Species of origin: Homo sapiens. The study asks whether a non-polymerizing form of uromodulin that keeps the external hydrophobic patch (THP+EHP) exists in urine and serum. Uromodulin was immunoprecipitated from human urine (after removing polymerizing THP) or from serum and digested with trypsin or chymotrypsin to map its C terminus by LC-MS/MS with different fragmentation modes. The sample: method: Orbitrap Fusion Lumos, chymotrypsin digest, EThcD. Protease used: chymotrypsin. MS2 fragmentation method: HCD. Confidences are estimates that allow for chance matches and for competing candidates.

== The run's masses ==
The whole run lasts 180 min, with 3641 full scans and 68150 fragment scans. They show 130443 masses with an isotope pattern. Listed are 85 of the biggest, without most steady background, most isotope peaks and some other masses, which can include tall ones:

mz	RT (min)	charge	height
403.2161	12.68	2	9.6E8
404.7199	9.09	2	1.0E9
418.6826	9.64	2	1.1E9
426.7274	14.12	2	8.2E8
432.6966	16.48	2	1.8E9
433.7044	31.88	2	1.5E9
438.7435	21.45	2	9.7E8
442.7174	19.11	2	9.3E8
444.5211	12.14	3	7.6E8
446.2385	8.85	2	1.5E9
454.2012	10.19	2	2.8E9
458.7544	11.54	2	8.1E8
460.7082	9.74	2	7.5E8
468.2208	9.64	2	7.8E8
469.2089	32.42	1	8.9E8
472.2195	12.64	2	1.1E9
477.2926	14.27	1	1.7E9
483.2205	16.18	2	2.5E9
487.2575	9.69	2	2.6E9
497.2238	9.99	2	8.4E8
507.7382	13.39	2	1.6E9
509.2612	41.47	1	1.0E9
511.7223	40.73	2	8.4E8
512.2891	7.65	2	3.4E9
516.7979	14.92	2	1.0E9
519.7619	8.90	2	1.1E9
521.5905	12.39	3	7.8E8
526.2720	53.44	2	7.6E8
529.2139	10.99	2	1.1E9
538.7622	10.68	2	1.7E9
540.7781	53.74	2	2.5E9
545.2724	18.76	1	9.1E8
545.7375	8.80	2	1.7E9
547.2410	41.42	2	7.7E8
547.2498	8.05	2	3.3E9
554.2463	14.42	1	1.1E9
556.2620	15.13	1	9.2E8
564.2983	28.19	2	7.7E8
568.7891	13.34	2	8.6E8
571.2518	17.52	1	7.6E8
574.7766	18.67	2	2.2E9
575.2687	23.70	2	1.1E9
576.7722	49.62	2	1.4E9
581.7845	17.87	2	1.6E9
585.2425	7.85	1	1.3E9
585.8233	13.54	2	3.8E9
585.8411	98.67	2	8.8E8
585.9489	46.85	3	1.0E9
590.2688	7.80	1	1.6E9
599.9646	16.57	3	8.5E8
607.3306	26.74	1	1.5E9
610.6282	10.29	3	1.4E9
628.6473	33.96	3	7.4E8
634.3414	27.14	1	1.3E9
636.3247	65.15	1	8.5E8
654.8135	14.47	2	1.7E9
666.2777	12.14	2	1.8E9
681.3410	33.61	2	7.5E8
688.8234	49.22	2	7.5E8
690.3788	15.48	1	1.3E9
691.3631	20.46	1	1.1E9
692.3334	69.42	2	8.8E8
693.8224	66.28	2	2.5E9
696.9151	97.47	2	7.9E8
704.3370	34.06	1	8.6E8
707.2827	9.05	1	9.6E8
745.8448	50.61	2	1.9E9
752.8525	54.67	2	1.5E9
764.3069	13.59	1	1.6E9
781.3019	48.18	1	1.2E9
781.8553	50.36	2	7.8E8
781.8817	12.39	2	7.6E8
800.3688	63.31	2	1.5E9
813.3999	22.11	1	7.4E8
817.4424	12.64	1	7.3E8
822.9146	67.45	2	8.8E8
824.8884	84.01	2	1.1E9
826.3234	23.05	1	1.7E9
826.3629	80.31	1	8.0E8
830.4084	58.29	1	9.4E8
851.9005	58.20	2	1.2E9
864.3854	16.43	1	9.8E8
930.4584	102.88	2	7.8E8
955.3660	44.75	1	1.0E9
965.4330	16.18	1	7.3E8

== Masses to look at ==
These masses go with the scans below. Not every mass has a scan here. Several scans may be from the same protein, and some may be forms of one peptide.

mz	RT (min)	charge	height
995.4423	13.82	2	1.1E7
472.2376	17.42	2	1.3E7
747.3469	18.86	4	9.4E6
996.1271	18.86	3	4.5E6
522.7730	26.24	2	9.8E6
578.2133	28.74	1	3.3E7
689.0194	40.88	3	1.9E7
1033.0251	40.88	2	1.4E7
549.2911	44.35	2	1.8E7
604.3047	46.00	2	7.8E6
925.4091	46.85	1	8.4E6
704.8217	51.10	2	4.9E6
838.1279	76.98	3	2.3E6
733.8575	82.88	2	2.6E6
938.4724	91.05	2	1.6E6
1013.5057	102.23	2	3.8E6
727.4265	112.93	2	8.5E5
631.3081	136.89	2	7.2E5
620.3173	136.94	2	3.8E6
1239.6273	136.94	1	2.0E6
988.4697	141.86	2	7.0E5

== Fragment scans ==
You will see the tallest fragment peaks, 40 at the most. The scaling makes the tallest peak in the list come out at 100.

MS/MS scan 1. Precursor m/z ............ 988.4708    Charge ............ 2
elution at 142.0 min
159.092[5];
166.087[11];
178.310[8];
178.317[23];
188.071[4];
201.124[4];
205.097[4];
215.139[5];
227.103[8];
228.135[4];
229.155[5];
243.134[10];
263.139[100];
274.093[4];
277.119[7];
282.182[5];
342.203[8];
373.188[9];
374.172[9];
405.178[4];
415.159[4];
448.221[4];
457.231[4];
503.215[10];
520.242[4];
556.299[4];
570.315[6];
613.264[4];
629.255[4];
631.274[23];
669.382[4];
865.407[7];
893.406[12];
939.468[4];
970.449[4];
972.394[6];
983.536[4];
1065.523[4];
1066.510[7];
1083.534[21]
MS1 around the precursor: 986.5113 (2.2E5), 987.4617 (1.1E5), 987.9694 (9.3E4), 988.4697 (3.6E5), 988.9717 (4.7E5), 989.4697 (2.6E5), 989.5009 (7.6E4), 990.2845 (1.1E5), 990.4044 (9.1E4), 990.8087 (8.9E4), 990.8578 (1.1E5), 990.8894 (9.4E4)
Annotated peaks: [(166.087, "y1 +F"), (263.139, "y2 +P"), (520.242, "y4 +EQ"), (893.406, "y7 +PEF"), (243.134, "b2 +IE"), (342.203, "b3 +V"), (570.315, "b5 +LD"), (669.382, "b6 +V"), (1083.534, "b10"), (373.188, "y3-18"), (374.172, "y3-17"), (503.215, "y4-17"), (1065.523, "b10-18"), (1066.510, "b10-17"), (215.139, "a2"), (227.103, "internal PE"), (277.119, "internal EF"), (405.178, "internal FEQ"), (415.159, "internal NDNA"), (457.231, "internal EVLD"), (631.274, "internal PEFEQ")]
First choice: IEVLDVNDNAPEFEQPF
Reliability: almost certain, 99%
Other contenders: nothing close
Protein: Protocadherin beta-13 (PCDHB13, Q9Y5F0)

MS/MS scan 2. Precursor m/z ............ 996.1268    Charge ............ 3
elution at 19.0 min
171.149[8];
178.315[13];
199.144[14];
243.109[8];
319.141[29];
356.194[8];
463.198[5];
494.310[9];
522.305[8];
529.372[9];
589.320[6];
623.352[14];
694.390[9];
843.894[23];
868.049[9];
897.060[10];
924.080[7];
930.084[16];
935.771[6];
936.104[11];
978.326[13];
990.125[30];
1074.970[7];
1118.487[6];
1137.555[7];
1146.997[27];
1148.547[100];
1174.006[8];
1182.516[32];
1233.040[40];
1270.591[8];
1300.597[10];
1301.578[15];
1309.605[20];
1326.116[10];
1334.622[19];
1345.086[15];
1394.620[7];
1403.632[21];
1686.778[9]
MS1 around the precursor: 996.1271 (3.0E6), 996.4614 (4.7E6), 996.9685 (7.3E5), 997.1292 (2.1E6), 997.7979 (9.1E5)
Annotated peaks: [(319.141, "y2 +HY"), (1686.778, "y14"), (843.894, "y14^2"), (1074.970, "y18^2"), (1118.487, "y19^2 +S"), (1146.997, "y20^2 +G"), (1182.516, "y21^2 +A"), (1233.040, "y22^2 +T"), (1301.578, "y23^2 +H"), (1345.086, "y24^2 +S"), (897.060, "y24^3"), (1394.620, "y25^2 +V"), (930.084, "y25^3"), (199.144, "b2 +VV"), (522.305, "b5 +VSH"), (623.352, "b6 +T"), (694.390, "b7 +A"), (1300.597, "b13"), (1270.591, "b24^2"), (1334.622, "b25^2 +Q"), (1174.006, "y21-17^2"), (1326.116, "b25-17^2"), (171.149, "a2"), (494.310, "a5"), (990.125, "precursor-18^3")]
First choice: VVVSHTAGSSC(+57.02)NTPASC(+57.02)QQQARNVQHY
Reliability: highly likely, 90%
Other contenders: nothing close
Protein: Peptidoglycan recognition protein 1 (PGLYRP1, O75594)

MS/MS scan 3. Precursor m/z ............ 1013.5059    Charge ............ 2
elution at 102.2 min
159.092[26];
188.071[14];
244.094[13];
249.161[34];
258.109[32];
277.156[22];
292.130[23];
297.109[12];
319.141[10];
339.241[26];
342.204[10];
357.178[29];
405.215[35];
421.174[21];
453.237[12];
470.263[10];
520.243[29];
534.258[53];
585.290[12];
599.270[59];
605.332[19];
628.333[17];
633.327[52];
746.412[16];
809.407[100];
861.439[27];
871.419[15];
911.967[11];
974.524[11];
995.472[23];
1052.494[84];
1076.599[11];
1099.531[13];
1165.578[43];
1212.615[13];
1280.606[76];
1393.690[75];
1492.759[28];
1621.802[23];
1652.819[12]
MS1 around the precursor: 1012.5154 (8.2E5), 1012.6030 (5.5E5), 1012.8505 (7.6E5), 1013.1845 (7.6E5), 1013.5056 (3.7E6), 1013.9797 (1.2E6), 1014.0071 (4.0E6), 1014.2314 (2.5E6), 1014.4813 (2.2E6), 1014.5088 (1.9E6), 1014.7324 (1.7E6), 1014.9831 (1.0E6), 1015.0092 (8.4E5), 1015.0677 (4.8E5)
Annotated peaks: [(297.109, "y2 +DY"), (599.270, "y5 +KSS"), (809.407, "y7 +PI"), (995.472, "y9 +GE"), (1052.494, "y10 +G"), (1165.578, "y11 +L"), (1280.606, "y12 +D"), (1393.690, "y13 +I"), (1492.759, "y14 +V"), (1621.802, "y15 +E"), (277.156, "b2 +IY"), (405.215, "b3 +Q"), (534.258, "b4 +E"), (633.327, "b5 +V"), (746.412, "b6 +I"), (861.439, "b7 +D"), (974.524, "b8 +L"), (249.161, "a2"), (605.332, "a5"), (244.094, "internal GGE"), (258.109, "internal QE"), (292.130, "internal YQ"), (339.241, "internal PIK"), (342.204, "internal EVI"), (357.178, "internal QEV"), (421.174, "internal YQE"), (470.263, "internal QEVI"), (520.243, "internal YQEV"), (628.333, "internal PIKSSD")]
First choice: IYQEVIDLGGEPIKSSDY
Reliability: almost certain, 99%
Other contenders: nothing close
Protein: Alpha-amylase 1A (AMY1A, P0DUB6) (or a close relative)

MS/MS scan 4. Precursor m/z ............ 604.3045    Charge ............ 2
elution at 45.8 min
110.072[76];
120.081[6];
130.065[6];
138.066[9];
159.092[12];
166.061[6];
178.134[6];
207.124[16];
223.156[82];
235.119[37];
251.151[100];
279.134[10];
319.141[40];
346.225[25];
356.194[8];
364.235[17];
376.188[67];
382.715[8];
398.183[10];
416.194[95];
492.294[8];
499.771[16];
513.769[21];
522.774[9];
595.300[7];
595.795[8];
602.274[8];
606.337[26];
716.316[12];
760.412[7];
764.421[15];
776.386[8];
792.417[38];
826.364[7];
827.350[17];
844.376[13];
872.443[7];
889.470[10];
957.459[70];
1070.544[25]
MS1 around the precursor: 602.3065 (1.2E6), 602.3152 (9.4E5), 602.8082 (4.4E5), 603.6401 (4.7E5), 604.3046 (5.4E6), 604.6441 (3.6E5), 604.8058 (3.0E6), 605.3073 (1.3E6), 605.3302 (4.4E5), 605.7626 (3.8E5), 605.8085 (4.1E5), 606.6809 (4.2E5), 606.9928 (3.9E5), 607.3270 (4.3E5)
Annotated peaks: [(319.141, "y2 +HY"), (416.194, "y3 +P"), (602.274, "y4 +W"), (716.316, "y5 +N"), (844.376, "y6 +Q"), (957.459, "y7 +I"), (1070.544, "y8 +L"), (251.151, "b2 +HL"), (364.235, "b3 +I"), (492.294, "b4 +Q"), (606.337, "b5 +N"), (792.417, "b6 +W"), (889.470, "b7 +P"), (513.769, "b8^2 +H"), (398.183, "y3-18"), (827.350, "y6-17"), (346.225, "b3-18"), (872.443, "b7-17"), (223.156, "a2"), (764.421, "a6"), (595.300, "precursor-18^2"), (595.795, "precursor-17^2"), (207.124, "internal PH-28"), (235.119, "internal PH"), (356.194, "internal IQN"), (110.072, "imm. H"), (159.092, "imm. W")]
First choice: HLIQNWPHY
Reliability: almost certain, 99%
Other contenders: nothing close
Protein: Peptidoglycan recognition protein 1 (PGLYRP1, O75594)

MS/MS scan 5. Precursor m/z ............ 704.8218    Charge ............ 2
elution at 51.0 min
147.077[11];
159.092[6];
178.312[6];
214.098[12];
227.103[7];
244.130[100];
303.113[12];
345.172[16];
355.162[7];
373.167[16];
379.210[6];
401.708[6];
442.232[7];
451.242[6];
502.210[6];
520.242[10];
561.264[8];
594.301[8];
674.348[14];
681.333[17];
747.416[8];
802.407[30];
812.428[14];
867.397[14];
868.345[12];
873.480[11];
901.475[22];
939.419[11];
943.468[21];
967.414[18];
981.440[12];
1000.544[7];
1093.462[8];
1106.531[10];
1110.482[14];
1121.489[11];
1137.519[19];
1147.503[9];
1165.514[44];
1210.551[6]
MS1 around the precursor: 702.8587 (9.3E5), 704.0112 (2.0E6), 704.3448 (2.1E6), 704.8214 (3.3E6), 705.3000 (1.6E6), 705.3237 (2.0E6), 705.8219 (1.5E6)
Annotated peaks: [(147.077, "y1 +Q"), (244.130, "y2 +P"), (442.232, "y4 +PT"), (812.428, "y7 +DRV"), (943.468, "y8 +M"), (1106.531, "y9 +Y"), (303.113, "b3 +MGN"), (868.345, "b7"), (967.414, "b8 +V"), (1165.514, "b10 +PT"), (227.103, "y2-17"), (1147.503, "b10-18"), (939.419, "a8"), (1137.519, "a10")]
First choice: MGNYMDRVPTPQ
Reliability: almost certain, 99%
Other contenders: nothing close
Protein: Peptidoglycan recognition protein 1 (PGLYRP1, O75594)

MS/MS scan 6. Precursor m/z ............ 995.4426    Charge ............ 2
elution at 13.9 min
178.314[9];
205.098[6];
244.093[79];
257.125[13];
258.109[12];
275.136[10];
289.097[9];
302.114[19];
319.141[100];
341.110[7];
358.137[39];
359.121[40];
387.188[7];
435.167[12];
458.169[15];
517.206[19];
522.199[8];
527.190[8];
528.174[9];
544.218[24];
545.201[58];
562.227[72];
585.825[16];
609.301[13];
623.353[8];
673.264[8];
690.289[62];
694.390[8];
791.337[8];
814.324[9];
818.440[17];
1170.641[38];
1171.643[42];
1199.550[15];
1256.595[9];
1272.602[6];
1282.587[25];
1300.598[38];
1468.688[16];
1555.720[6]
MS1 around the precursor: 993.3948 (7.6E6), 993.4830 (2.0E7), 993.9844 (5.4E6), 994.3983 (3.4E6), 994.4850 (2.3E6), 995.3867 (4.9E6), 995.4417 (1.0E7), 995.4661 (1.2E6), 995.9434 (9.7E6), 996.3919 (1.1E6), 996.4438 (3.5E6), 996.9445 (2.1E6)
Compared with scan 2, the neutral mass is about 996.49 Da lighter. The peaks in common include scan 2's b6, b7 and b13. Shifted by that mass: that scan's y14 to 690.289 (y6 here).
Annotated peaks: [(275.136, "y2 +QQ"), (435.167, "y3 +C(+57.02)"), (522.199, "y4 +S"), (690.289, "y6 +PA"), (791.337, "y7 +T"), (623.353, "b6"), (694.390, "b7 +A"), (1199.550, "b12"), (1300.598, "b13 +T"), (1468.688, "b15 +PA"), (1555.720, "b16 +S"), (257.125, "y2-18"), (258.109, "y2-17"), (673.264, "y6-17"), (1282.587, "b13-18"), (1272.602, "a13"), (544.218, "internal PASC(+57.02)Q")]
First choice: VVVSHTAGSSC(+57.02)NTPASC(+57.02)QQ
Reliability: highly likely, 90%
Other contenders: nothing close
Protein: Peptidoglycan recognition protein 1 (PGLYRP1, O75594)

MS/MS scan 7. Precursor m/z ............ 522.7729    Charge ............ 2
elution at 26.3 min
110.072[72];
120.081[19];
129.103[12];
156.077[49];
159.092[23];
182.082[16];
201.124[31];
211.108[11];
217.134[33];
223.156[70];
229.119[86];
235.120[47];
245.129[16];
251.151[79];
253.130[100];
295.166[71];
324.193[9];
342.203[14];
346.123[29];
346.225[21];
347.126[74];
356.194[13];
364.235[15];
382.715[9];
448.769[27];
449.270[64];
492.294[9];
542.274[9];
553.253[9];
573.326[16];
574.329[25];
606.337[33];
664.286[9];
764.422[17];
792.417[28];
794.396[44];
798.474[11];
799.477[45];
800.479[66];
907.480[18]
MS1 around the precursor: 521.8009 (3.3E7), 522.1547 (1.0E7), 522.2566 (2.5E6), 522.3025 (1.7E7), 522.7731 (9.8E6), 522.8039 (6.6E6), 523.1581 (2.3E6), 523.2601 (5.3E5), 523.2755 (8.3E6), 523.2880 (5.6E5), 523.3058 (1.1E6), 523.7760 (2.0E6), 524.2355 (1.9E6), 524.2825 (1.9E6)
Relative to scan 4, the neutral mass is about 163.06 Da lighter. The peaks in common include scan 4's b2, b3, b4, b5 and b6. Shifted by that mass: scan 4's y2 to 156.077 (y1 here), y3 to 253.130 (y2 here), y5 to 553.253 (y4 here), y7 to 794.396 (y6 here), y8 to 907.480 (y7 here).
Annotated peaks: [(156.077, "y1 +H"), (253.130, "y2 +P"), (553.253, "y4 +NW"), (794.396, "y6 +IQ"), (907.480, "y7 +L"), (251.151, "b2 +HL"), (364.235, "b3 +I"), (492.294, "b4 +Q"), (606.337, "b5 +N"), (792.417, "b6 +W"), (235.120, "y2-18"), (664.286, "y5-17"), (346.225, "b3-18"), (223.156, "a2"), (764.422, "a6"), (356.194, "internal IQN"), (542.274, "internal IQNW"), (110.072, "imm. H"), (159.092, "imm. W")]
First choice: HLIQNWPH
Reliability: almost certain, 99%
Other contenders: nothing close
Protein: Peptidoglycan recognition protein 1 (PGLYRP1, O75594)

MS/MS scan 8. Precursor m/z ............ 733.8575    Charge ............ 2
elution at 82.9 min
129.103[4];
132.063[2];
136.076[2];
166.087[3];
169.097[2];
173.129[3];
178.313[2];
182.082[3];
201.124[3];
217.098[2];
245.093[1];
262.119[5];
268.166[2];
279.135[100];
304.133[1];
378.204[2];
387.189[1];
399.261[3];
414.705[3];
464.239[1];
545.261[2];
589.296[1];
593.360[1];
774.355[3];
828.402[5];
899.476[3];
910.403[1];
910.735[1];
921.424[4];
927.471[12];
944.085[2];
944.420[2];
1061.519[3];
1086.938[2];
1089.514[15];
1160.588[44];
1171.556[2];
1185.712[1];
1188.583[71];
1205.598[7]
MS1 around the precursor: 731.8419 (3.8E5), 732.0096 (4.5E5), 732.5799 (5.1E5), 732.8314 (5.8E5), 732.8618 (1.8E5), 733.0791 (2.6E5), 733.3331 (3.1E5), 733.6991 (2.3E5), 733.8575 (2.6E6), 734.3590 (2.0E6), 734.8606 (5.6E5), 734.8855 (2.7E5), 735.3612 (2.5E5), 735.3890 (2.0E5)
Annotated peaks: [(182.082, "y1 +Y"), (279.135, "y2 +P"), (378.204, "y3 +V"), (1205.598, "y11"), (262.119, "b2 +FN"), (774.355, "b7"), (921.424, "b8 +F"), (1089.514, "b10 +PA"), (545.261, "b10^2"), (1188.583, "b11 +V"), (245.093, "b2-17"), (1171.556, "b11-17"), (1061.519, "a10"), (1160.588, "a11"), (169.097, "internal PA"), (268.166, "internal PAV"), (136.076, "imm. Y")]
First choice: FNPGSRDFPAVPY
Reliability: almost certain, 98%
Other contenders: nothing close
Protein: Alpha-amylase 1A (AMY1A, P0DUB6) (or a close relative)

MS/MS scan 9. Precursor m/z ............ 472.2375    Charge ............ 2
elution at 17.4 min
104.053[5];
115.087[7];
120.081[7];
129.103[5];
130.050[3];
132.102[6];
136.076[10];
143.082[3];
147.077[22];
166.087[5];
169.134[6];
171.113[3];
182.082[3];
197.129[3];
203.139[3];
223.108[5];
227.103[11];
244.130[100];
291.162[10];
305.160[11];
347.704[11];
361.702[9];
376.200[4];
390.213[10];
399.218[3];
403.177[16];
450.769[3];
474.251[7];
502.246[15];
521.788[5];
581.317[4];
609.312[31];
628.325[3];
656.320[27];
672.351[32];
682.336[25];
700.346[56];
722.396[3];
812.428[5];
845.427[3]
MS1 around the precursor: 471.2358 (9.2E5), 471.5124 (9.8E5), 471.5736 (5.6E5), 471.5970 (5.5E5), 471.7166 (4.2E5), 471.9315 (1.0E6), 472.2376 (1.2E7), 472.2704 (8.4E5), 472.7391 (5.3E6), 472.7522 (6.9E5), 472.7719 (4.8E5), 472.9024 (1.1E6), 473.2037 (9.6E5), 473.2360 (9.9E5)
Relative to scan 5, the neutral mass is about 465.17 Da lighter. Shared peaks include that scan's y1, y2 and y7. Moved by the same mass: scan 5's b7 to 403.177 (b3 here), b8 to 502.246 (b4 here), b10 to 700.346 (b6 here).
Annotated peaks: [(147.077, "y1 +Q"), (244.130, "y2 +P"), (812.428, "y7"), (403.177, "b3 +MDR"), (502.246, "b4 +V"), (700.346, "b6 +PT"), (130.050, "y1-17"), (227.103, "y2-17"), (682.336, "b6-18"), (474.251, "a4"), (672.351, "a6"), (169.134, "internal VP-28"), (197.129, "internal VP"), (104.053, "imm. M")]
First choice: MDRVPTPQ
Reliability: almost certain, 99%
Other contenders: nothing close
Protein: Peptidoglycan recognition protein 1 (PGLYRP1, O75594)

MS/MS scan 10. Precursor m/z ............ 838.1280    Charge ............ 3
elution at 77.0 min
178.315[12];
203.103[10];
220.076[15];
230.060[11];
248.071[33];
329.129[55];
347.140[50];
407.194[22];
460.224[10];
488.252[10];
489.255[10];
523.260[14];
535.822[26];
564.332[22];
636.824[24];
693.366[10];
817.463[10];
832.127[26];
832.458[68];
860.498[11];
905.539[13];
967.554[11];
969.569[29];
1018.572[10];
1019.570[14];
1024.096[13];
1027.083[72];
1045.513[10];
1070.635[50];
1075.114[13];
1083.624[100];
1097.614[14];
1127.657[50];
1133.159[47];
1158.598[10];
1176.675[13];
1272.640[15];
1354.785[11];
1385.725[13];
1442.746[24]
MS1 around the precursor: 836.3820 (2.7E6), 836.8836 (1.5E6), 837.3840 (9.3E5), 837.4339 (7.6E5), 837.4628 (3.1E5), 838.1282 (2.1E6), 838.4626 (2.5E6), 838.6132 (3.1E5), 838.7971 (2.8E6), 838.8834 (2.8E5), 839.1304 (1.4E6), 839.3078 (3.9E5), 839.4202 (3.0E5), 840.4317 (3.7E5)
Annotated peaks: none
First choice: no peptide assigned

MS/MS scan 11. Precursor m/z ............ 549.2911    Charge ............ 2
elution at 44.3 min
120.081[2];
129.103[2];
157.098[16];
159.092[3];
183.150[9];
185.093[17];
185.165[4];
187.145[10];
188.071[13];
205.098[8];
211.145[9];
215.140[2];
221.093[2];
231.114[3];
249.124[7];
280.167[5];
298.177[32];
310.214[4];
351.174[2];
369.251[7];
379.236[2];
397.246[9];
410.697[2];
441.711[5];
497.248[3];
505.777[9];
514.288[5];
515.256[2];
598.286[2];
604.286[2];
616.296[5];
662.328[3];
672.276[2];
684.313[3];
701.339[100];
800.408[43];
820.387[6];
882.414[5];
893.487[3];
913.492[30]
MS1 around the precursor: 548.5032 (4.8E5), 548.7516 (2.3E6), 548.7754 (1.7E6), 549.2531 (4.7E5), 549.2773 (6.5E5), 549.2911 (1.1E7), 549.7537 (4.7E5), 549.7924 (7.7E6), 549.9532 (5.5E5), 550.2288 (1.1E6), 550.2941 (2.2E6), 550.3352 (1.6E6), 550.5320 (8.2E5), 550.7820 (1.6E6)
Annotated peaks: [(205.098, "y1 +W"), (604.286, "y4 +RNE"), (701.339, "y5 +P"), (351.174, "y5^2"), (800.408, "y6 +V"), (913.492, "y7 +I"), (505.777, "y8^2 +P"), (185.093, "b2 +SP"), (298.177, "b3 +I"), (397.246, "b4 +V"), (893.487, "b8"), (684.313, "y5-17"), (280.167, "b3-18"), (379.236, "b4-18"), (157.098, "a2"), (369.251, "a4"), (183.150, "internal PI-28"), (211.145, "internal PI"), (310.214, "internal PIV"), (497.248, "internal PRNE"), (159.092, "imm. W")]
First choice: SPIVPRNEW
Reliability: almost certain, 99%
Other contenders: nothing close
Protein: Peptidoglycan recognition protein 1 (PGLYRP1, O75594)

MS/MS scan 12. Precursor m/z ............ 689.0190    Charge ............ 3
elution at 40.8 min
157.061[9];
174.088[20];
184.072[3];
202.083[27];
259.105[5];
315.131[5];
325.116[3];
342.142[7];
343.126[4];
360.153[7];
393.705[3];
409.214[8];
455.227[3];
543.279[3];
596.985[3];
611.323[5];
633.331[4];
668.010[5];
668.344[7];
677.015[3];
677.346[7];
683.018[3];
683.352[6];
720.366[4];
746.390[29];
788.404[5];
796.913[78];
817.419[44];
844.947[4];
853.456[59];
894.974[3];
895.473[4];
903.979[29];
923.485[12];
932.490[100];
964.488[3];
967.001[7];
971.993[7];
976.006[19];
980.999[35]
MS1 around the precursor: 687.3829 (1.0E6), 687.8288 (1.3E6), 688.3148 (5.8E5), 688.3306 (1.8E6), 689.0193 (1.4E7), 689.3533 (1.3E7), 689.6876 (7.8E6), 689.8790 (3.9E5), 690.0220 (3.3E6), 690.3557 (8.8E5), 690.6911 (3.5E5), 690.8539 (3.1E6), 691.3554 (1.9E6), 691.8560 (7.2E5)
Annotated peaks: [(633.331, "y6"), (720.366, "y7 +S"), (817.419, "y8 +P"), (409.214, "y8^2"), (964.488, "y9 +F"), (611.323, "y11^2 +RT"), (746.390, "y14^2 +NGV"), (796.913, "y15^2 +T"), (853.456, "y16^2 +L"), (903.979, "y17^2 +T"), (932.490, "y18^2 +G"), (976.006, "y19^2 +S"), (202.083, "b2 +NS"), (259.105, "b3 +G"), (360.153, "b4 +T"), (788.404, "y15-17^2"), (844.947, "y16-17^2"), (894.974, "y17-18^2"), (895.473, "y17-17^2"), (923.485, "y18-18^2"), (967.001, "y19-18^2"), (184.072, "b2-18"), (342.142, "b4-18"), (343.126, "b4-17"), (455.227, "b5-18"), (174.088, "a2"), (683.018, "precursor-18^3"), (683.352, "precursor-17^3")]
First choice: NSGTLTNGVRTFPSVRQSSG
Reliability: almost certain, 99%
Other contenders: nothing close

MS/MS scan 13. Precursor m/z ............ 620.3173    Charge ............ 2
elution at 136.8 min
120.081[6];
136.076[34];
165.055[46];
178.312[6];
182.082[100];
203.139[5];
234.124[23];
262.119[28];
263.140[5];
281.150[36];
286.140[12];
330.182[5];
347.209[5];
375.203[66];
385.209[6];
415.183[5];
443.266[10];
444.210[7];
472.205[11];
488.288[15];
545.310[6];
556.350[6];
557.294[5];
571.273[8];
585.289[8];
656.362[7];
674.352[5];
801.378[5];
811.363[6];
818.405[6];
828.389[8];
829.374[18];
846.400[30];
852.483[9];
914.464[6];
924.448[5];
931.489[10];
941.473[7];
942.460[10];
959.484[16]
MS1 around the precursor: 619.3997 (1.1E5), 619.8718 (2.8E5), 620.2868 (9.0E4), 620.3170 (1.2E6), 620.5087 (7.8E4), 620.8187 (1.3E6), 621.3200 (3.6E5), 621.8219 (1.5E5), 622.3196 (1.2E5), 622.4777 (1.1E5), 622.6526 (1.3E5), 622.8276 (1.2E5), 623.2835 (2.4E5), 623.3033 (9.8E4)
Annotated peaks: [(182.082, "y1 +Y"), (281.150, "y2 +V"), (262.119, "b2 +NF"), (375.203, "b3 +L"), (488.288, "b4 +I"), (545.310, "b5 +G"), (674.352, "b6 +E"), (846.400, "b8 +DG"), (959.484, "b9 +L"), (263.140, "y2-18"), (828.389, "b8-18"), (829.374, "b8-17"), (941.473, "b9-18"), (942.460, "b9-17"), (234.124, "a2"), (347.209, "a3"), (818.405, "a8"), (931.489, "a9"), (286.140, "internal DGL"), (385.209, "internal DGLV"), (415.183, "internal IGED"), (120.081, "imm. F"), (136.076, "imm. Y")]
First choice: NFLIGEDGLVY
Reliability: almost certain, 99%
Other contenders: nothing close
Protein: Peptidoglycan recognition protein 1 (PGLYRP1, O75594)

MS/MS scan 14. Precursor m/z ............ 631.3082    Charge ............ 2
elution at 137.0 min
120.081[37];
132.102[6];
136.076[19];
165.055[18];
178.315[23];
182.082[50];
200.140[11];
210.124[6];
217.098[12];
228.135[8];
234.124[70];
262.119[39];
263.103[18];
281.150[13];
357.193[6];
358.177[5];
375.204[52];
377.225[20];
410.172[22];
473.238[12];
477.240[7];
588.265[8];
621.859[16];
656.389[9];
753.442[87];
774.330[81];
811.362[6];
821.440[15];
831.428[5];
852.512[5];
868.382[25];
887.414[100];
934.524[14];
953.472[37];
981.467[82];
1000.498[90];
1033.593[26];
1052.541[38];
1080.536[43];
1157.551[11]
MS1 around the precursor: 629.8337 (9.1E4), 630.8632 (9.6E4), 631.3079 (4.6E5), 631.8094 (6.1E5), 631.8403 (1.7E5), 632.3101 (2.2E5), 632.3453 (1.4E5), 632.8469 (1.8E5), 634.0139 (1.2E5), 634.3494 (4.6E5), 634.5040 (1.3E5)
Compared with scan 13, this peptide measures about 21.98 Da heavier. The peaks in common include that scan's b2, b3, y1 and y2. Shifted by that mass: scan 13's b8 to 868.382, b9 to 981.467.
Annotated peaks: [(182.082, "y1 +Y"), (281.150, "y2 +V"), (588.265, "y5 +D(+21.98)GL"), (774.330, "y7 +GE"), (887.414, "y8 +I"), (1000.498, "y9 +L"), (262.119, "b2 +NF"), (375.204, "b3 +L"), (811.362, "b7"), (868.382, "b8 +G"), (981.467, "b9 +L"), (1080.536, "b10 +V"), (357.193, "b3-18"), (358.177, "b3-17"), (234.124, "a2"), (953.472, "a9"), (1052.541, "a10"), (120.081, "imm. F"), (136.076, "imm. Y")]
First choice: NFLIGEDGLVY, carrying a sodium ion in place of a proton (+21.982 Da) at an undetermined site
Reliability: highly likely, 90%
Other contenders: nothing close
Protein: Peptidoglycan recognition protein 1 (PGLYRP1, O75594)

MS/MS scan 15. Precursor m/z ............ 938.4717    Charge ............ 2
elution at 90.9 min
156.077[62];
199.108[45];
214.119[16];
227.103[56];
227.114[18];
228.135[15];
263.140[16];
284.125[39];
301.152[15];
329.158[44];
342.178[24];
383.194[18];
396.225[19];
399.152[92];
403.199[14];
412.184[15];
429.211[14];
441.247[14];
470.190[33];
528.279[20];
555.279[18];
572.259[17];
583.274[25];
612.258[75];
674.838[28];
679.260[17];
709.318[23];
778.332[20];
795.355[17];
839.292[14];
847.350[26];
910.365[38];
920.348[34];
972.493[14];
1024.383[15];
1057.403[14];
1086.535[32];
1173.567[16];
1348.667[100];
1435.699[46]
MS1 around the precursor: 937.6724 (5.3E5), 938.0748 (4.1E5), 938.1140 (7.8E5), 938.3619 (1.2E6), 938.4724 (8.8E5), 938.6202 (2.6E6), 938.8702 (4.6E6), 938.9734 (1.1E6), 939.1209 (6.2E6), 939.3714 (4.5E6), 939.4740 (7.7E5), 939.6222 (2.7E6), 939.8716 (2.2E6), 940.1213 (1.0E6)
Annotated peaks: [(263.140, "y2 +PF"), (1348.667, "y12"), (674.838, "y12^2"), (1435.699, "y13 +S"), (214.119, "b3 +GGV"), (342.178, "b4 +Q"), (441.247, "b5 +V"), (528.279, "b6 +S")]
First choice: GGVQVSPPNENVAIHNPF
Reliability: highly likely, 90%
Other contenders: nothing close
Protein: Alpha-amylase 1A (AMY1A, P0DUB6) (or a close relative)

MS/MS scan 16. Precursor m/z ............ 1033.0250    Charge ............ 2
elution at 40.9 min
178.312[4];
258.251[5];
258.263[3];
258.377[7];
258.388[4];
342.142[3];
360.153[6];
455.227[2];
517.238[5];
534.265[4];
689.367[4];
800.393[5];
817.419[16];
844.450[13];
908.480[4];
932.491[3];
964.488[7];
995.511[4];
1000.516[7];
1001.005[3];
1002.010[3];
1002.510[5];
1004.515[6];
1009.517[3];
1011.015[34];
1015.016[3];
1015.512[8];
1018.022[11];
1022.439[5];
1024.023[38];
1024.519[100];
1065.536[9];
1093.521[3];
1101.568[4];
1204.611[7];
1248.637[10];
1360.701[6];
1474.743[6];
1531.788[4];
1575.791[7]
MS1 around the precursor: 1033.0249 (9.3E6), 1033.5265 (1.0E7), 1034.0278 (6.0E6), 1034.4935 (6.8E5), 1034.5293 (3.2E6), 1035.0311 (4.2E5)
Same neutral mass as scan 12, at another charge and at about the same time. Recurring here: that scan's b4, y8, y9 and y18^2.
Annotated peaks: [(534.265, "y5"), (817.419, "y8 +PSV"), (964.488, "y9 +F"), (1065.536, "y10 +T"), (689.367, "y13^2 +GVR"), (932.491, "y18^2"), (360.153, "b4"), (1000.516, "b10"), (1101.568, "b11 +T"), (1248.637, "b12 +F"), (1531.788, "b15 +PSV"), (844.450, "b16^2 +R"), (908.480, "b17^2 +Q"), (995.511, "b19^2 +SS"), (517.238, "y5-17"), (800.393, "y8-17"), (1204.611, "y11-17"), (1360.701, "y13-17"), (1474.743, "y14-17"), (1575.791, "y15-17"), (342.142, "b4-18"), (455.227, "b5-18"), (1024.023, "precursor-18^2"), (1024.519, "precursor-17^2")]
First choice: NSGTLTNGVRTFPSVRQSSG
Reliability: almost certain, 99%
Other contenders: nothing close

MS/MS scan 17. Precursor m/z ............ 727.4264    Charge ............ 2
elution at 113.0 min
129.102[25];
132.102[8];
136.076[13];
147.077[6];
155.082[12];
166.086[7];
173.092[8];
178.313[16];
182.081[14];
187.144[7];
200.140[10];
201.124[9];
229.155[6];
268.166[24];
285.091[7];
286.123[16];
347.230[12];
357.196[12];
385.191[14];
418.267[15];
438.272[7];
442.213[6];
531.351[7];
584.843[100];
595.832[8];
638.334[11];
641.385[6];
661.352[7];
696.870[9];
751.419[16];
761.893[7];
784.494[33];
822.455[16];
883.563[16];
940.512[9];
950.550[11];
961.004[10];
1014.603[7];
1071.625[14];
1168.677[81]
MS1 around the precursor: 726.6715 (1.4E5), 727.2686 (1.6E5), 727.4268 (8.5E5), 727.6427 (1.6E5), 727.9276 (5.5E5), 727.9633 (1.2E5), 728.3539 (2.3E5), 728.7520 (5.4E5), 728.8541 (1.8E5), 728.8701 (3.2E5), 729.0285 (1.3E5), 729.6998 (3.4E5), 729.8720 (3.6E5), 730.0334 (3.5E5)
Annotated peaks: [(132.102, "y1 +L"), (347.230, "y3 +KS"), (418.267, "y4 +A"), (531.351, "y5 +I"), (784.494, "y8 +GPV"), (883.563, "y9 +V"), (1014.603, "y10 +M"), (1071.625, "y11 +G"), (1168.677, "y12 +P"), (584.843, "y12^2"), (641.385, "y13^2 +I"), (173.092, "b2 +AT"), (201.124, "y2-18"), (155.082, "b2-18"), (268.166, "b3-18"), (200.140, "internal AK"), (286.123, "internal PGM"), (385.191, "internal PGMV"), (442.213, "internal PGMVG")]
First choice: ATIPGMVGPVIAKSL
Reliability: almost certain, 99%
Other contenders: nothing close
Protein: Sialin (SLC17A5, Q9NRA2)

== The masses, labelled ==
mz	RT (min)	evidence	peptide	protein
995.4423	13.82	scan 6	VVVSHTAGSSC(+57.02)NTPASC(+57.02)QQ	PGLYRP1
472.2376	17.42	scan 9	MDRVPTPQ	PGLYRP1
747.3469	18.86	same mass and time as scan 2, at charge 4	VVVSHTAGSSC(+57.02)NTPASC(+57.02)QQQARNVQHY	PGLYRP1
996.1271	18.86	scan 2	VVVSHTAGSSC(+57.02)NTPASC(+57.02)QQQARNVQHY	PGLYRP1
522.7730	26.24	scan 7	HLIQNWPH	PGLYRP1
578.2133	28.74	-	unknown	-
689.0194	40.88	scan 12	NSGTLTNGVRTFPSVRQSSG	-
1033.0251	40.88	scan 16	NSGTLTNGVRTFPSVRQSSG	-
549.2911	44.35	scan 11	SPIVPRNEW	PGLYRP1
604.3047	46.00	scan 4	HLIQNWPHY	PGLYRP1
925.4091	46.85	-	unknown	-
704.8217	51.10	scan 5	MGNYMDRVPTPQ	PGLYRP1
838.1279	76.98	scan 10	unknown	-
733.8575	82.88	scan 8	FNPGSRDFPAVPY	AMY1A (or a close relative)
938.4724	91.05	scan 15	GGVQVSPPNENVAIHNPF	AMY1A (or a close relative)
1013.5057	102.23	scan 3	IYQEVIDLGGEPIKSSDY	AMY1A (or a close relative)
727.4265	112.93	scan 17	ATIPGMVGPVIAKSL	SLC17A5
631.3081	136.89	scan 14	NFLIGEDGLVY plus a sodium ion in place of a proton (+21.982 Da), site not determined	PGLYRP1
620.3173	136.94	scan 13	NFLIGEDGLVY	PGLYRP1
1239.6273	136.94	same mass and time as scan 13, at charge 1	NFLIGEDGLVY	PGLYRP1
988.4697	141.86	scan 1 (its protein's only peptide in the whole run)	IEVLDVNDNAPEFEQPF	PCDHB13 (rests on one peptide)

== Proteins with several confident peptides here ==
- Scans 2, 4, 5, 6, 7, 9, 11, 13 and 14: 8 peptides of Peptidoglycan recognition protein 1 (PGLYRP1, O75594). These scans cover residues 31-39, 57-83, 96-106, 132-143 and 185-193 of its 196 residues.
- Scans 3, 8 and 15: 3 peptides of Alpha-amylase 1A (AMY1A, P0DUB6). These scans cover residues 53-70, 134-146 and 245-262 of its 511 residues. Each could also come from a close relative.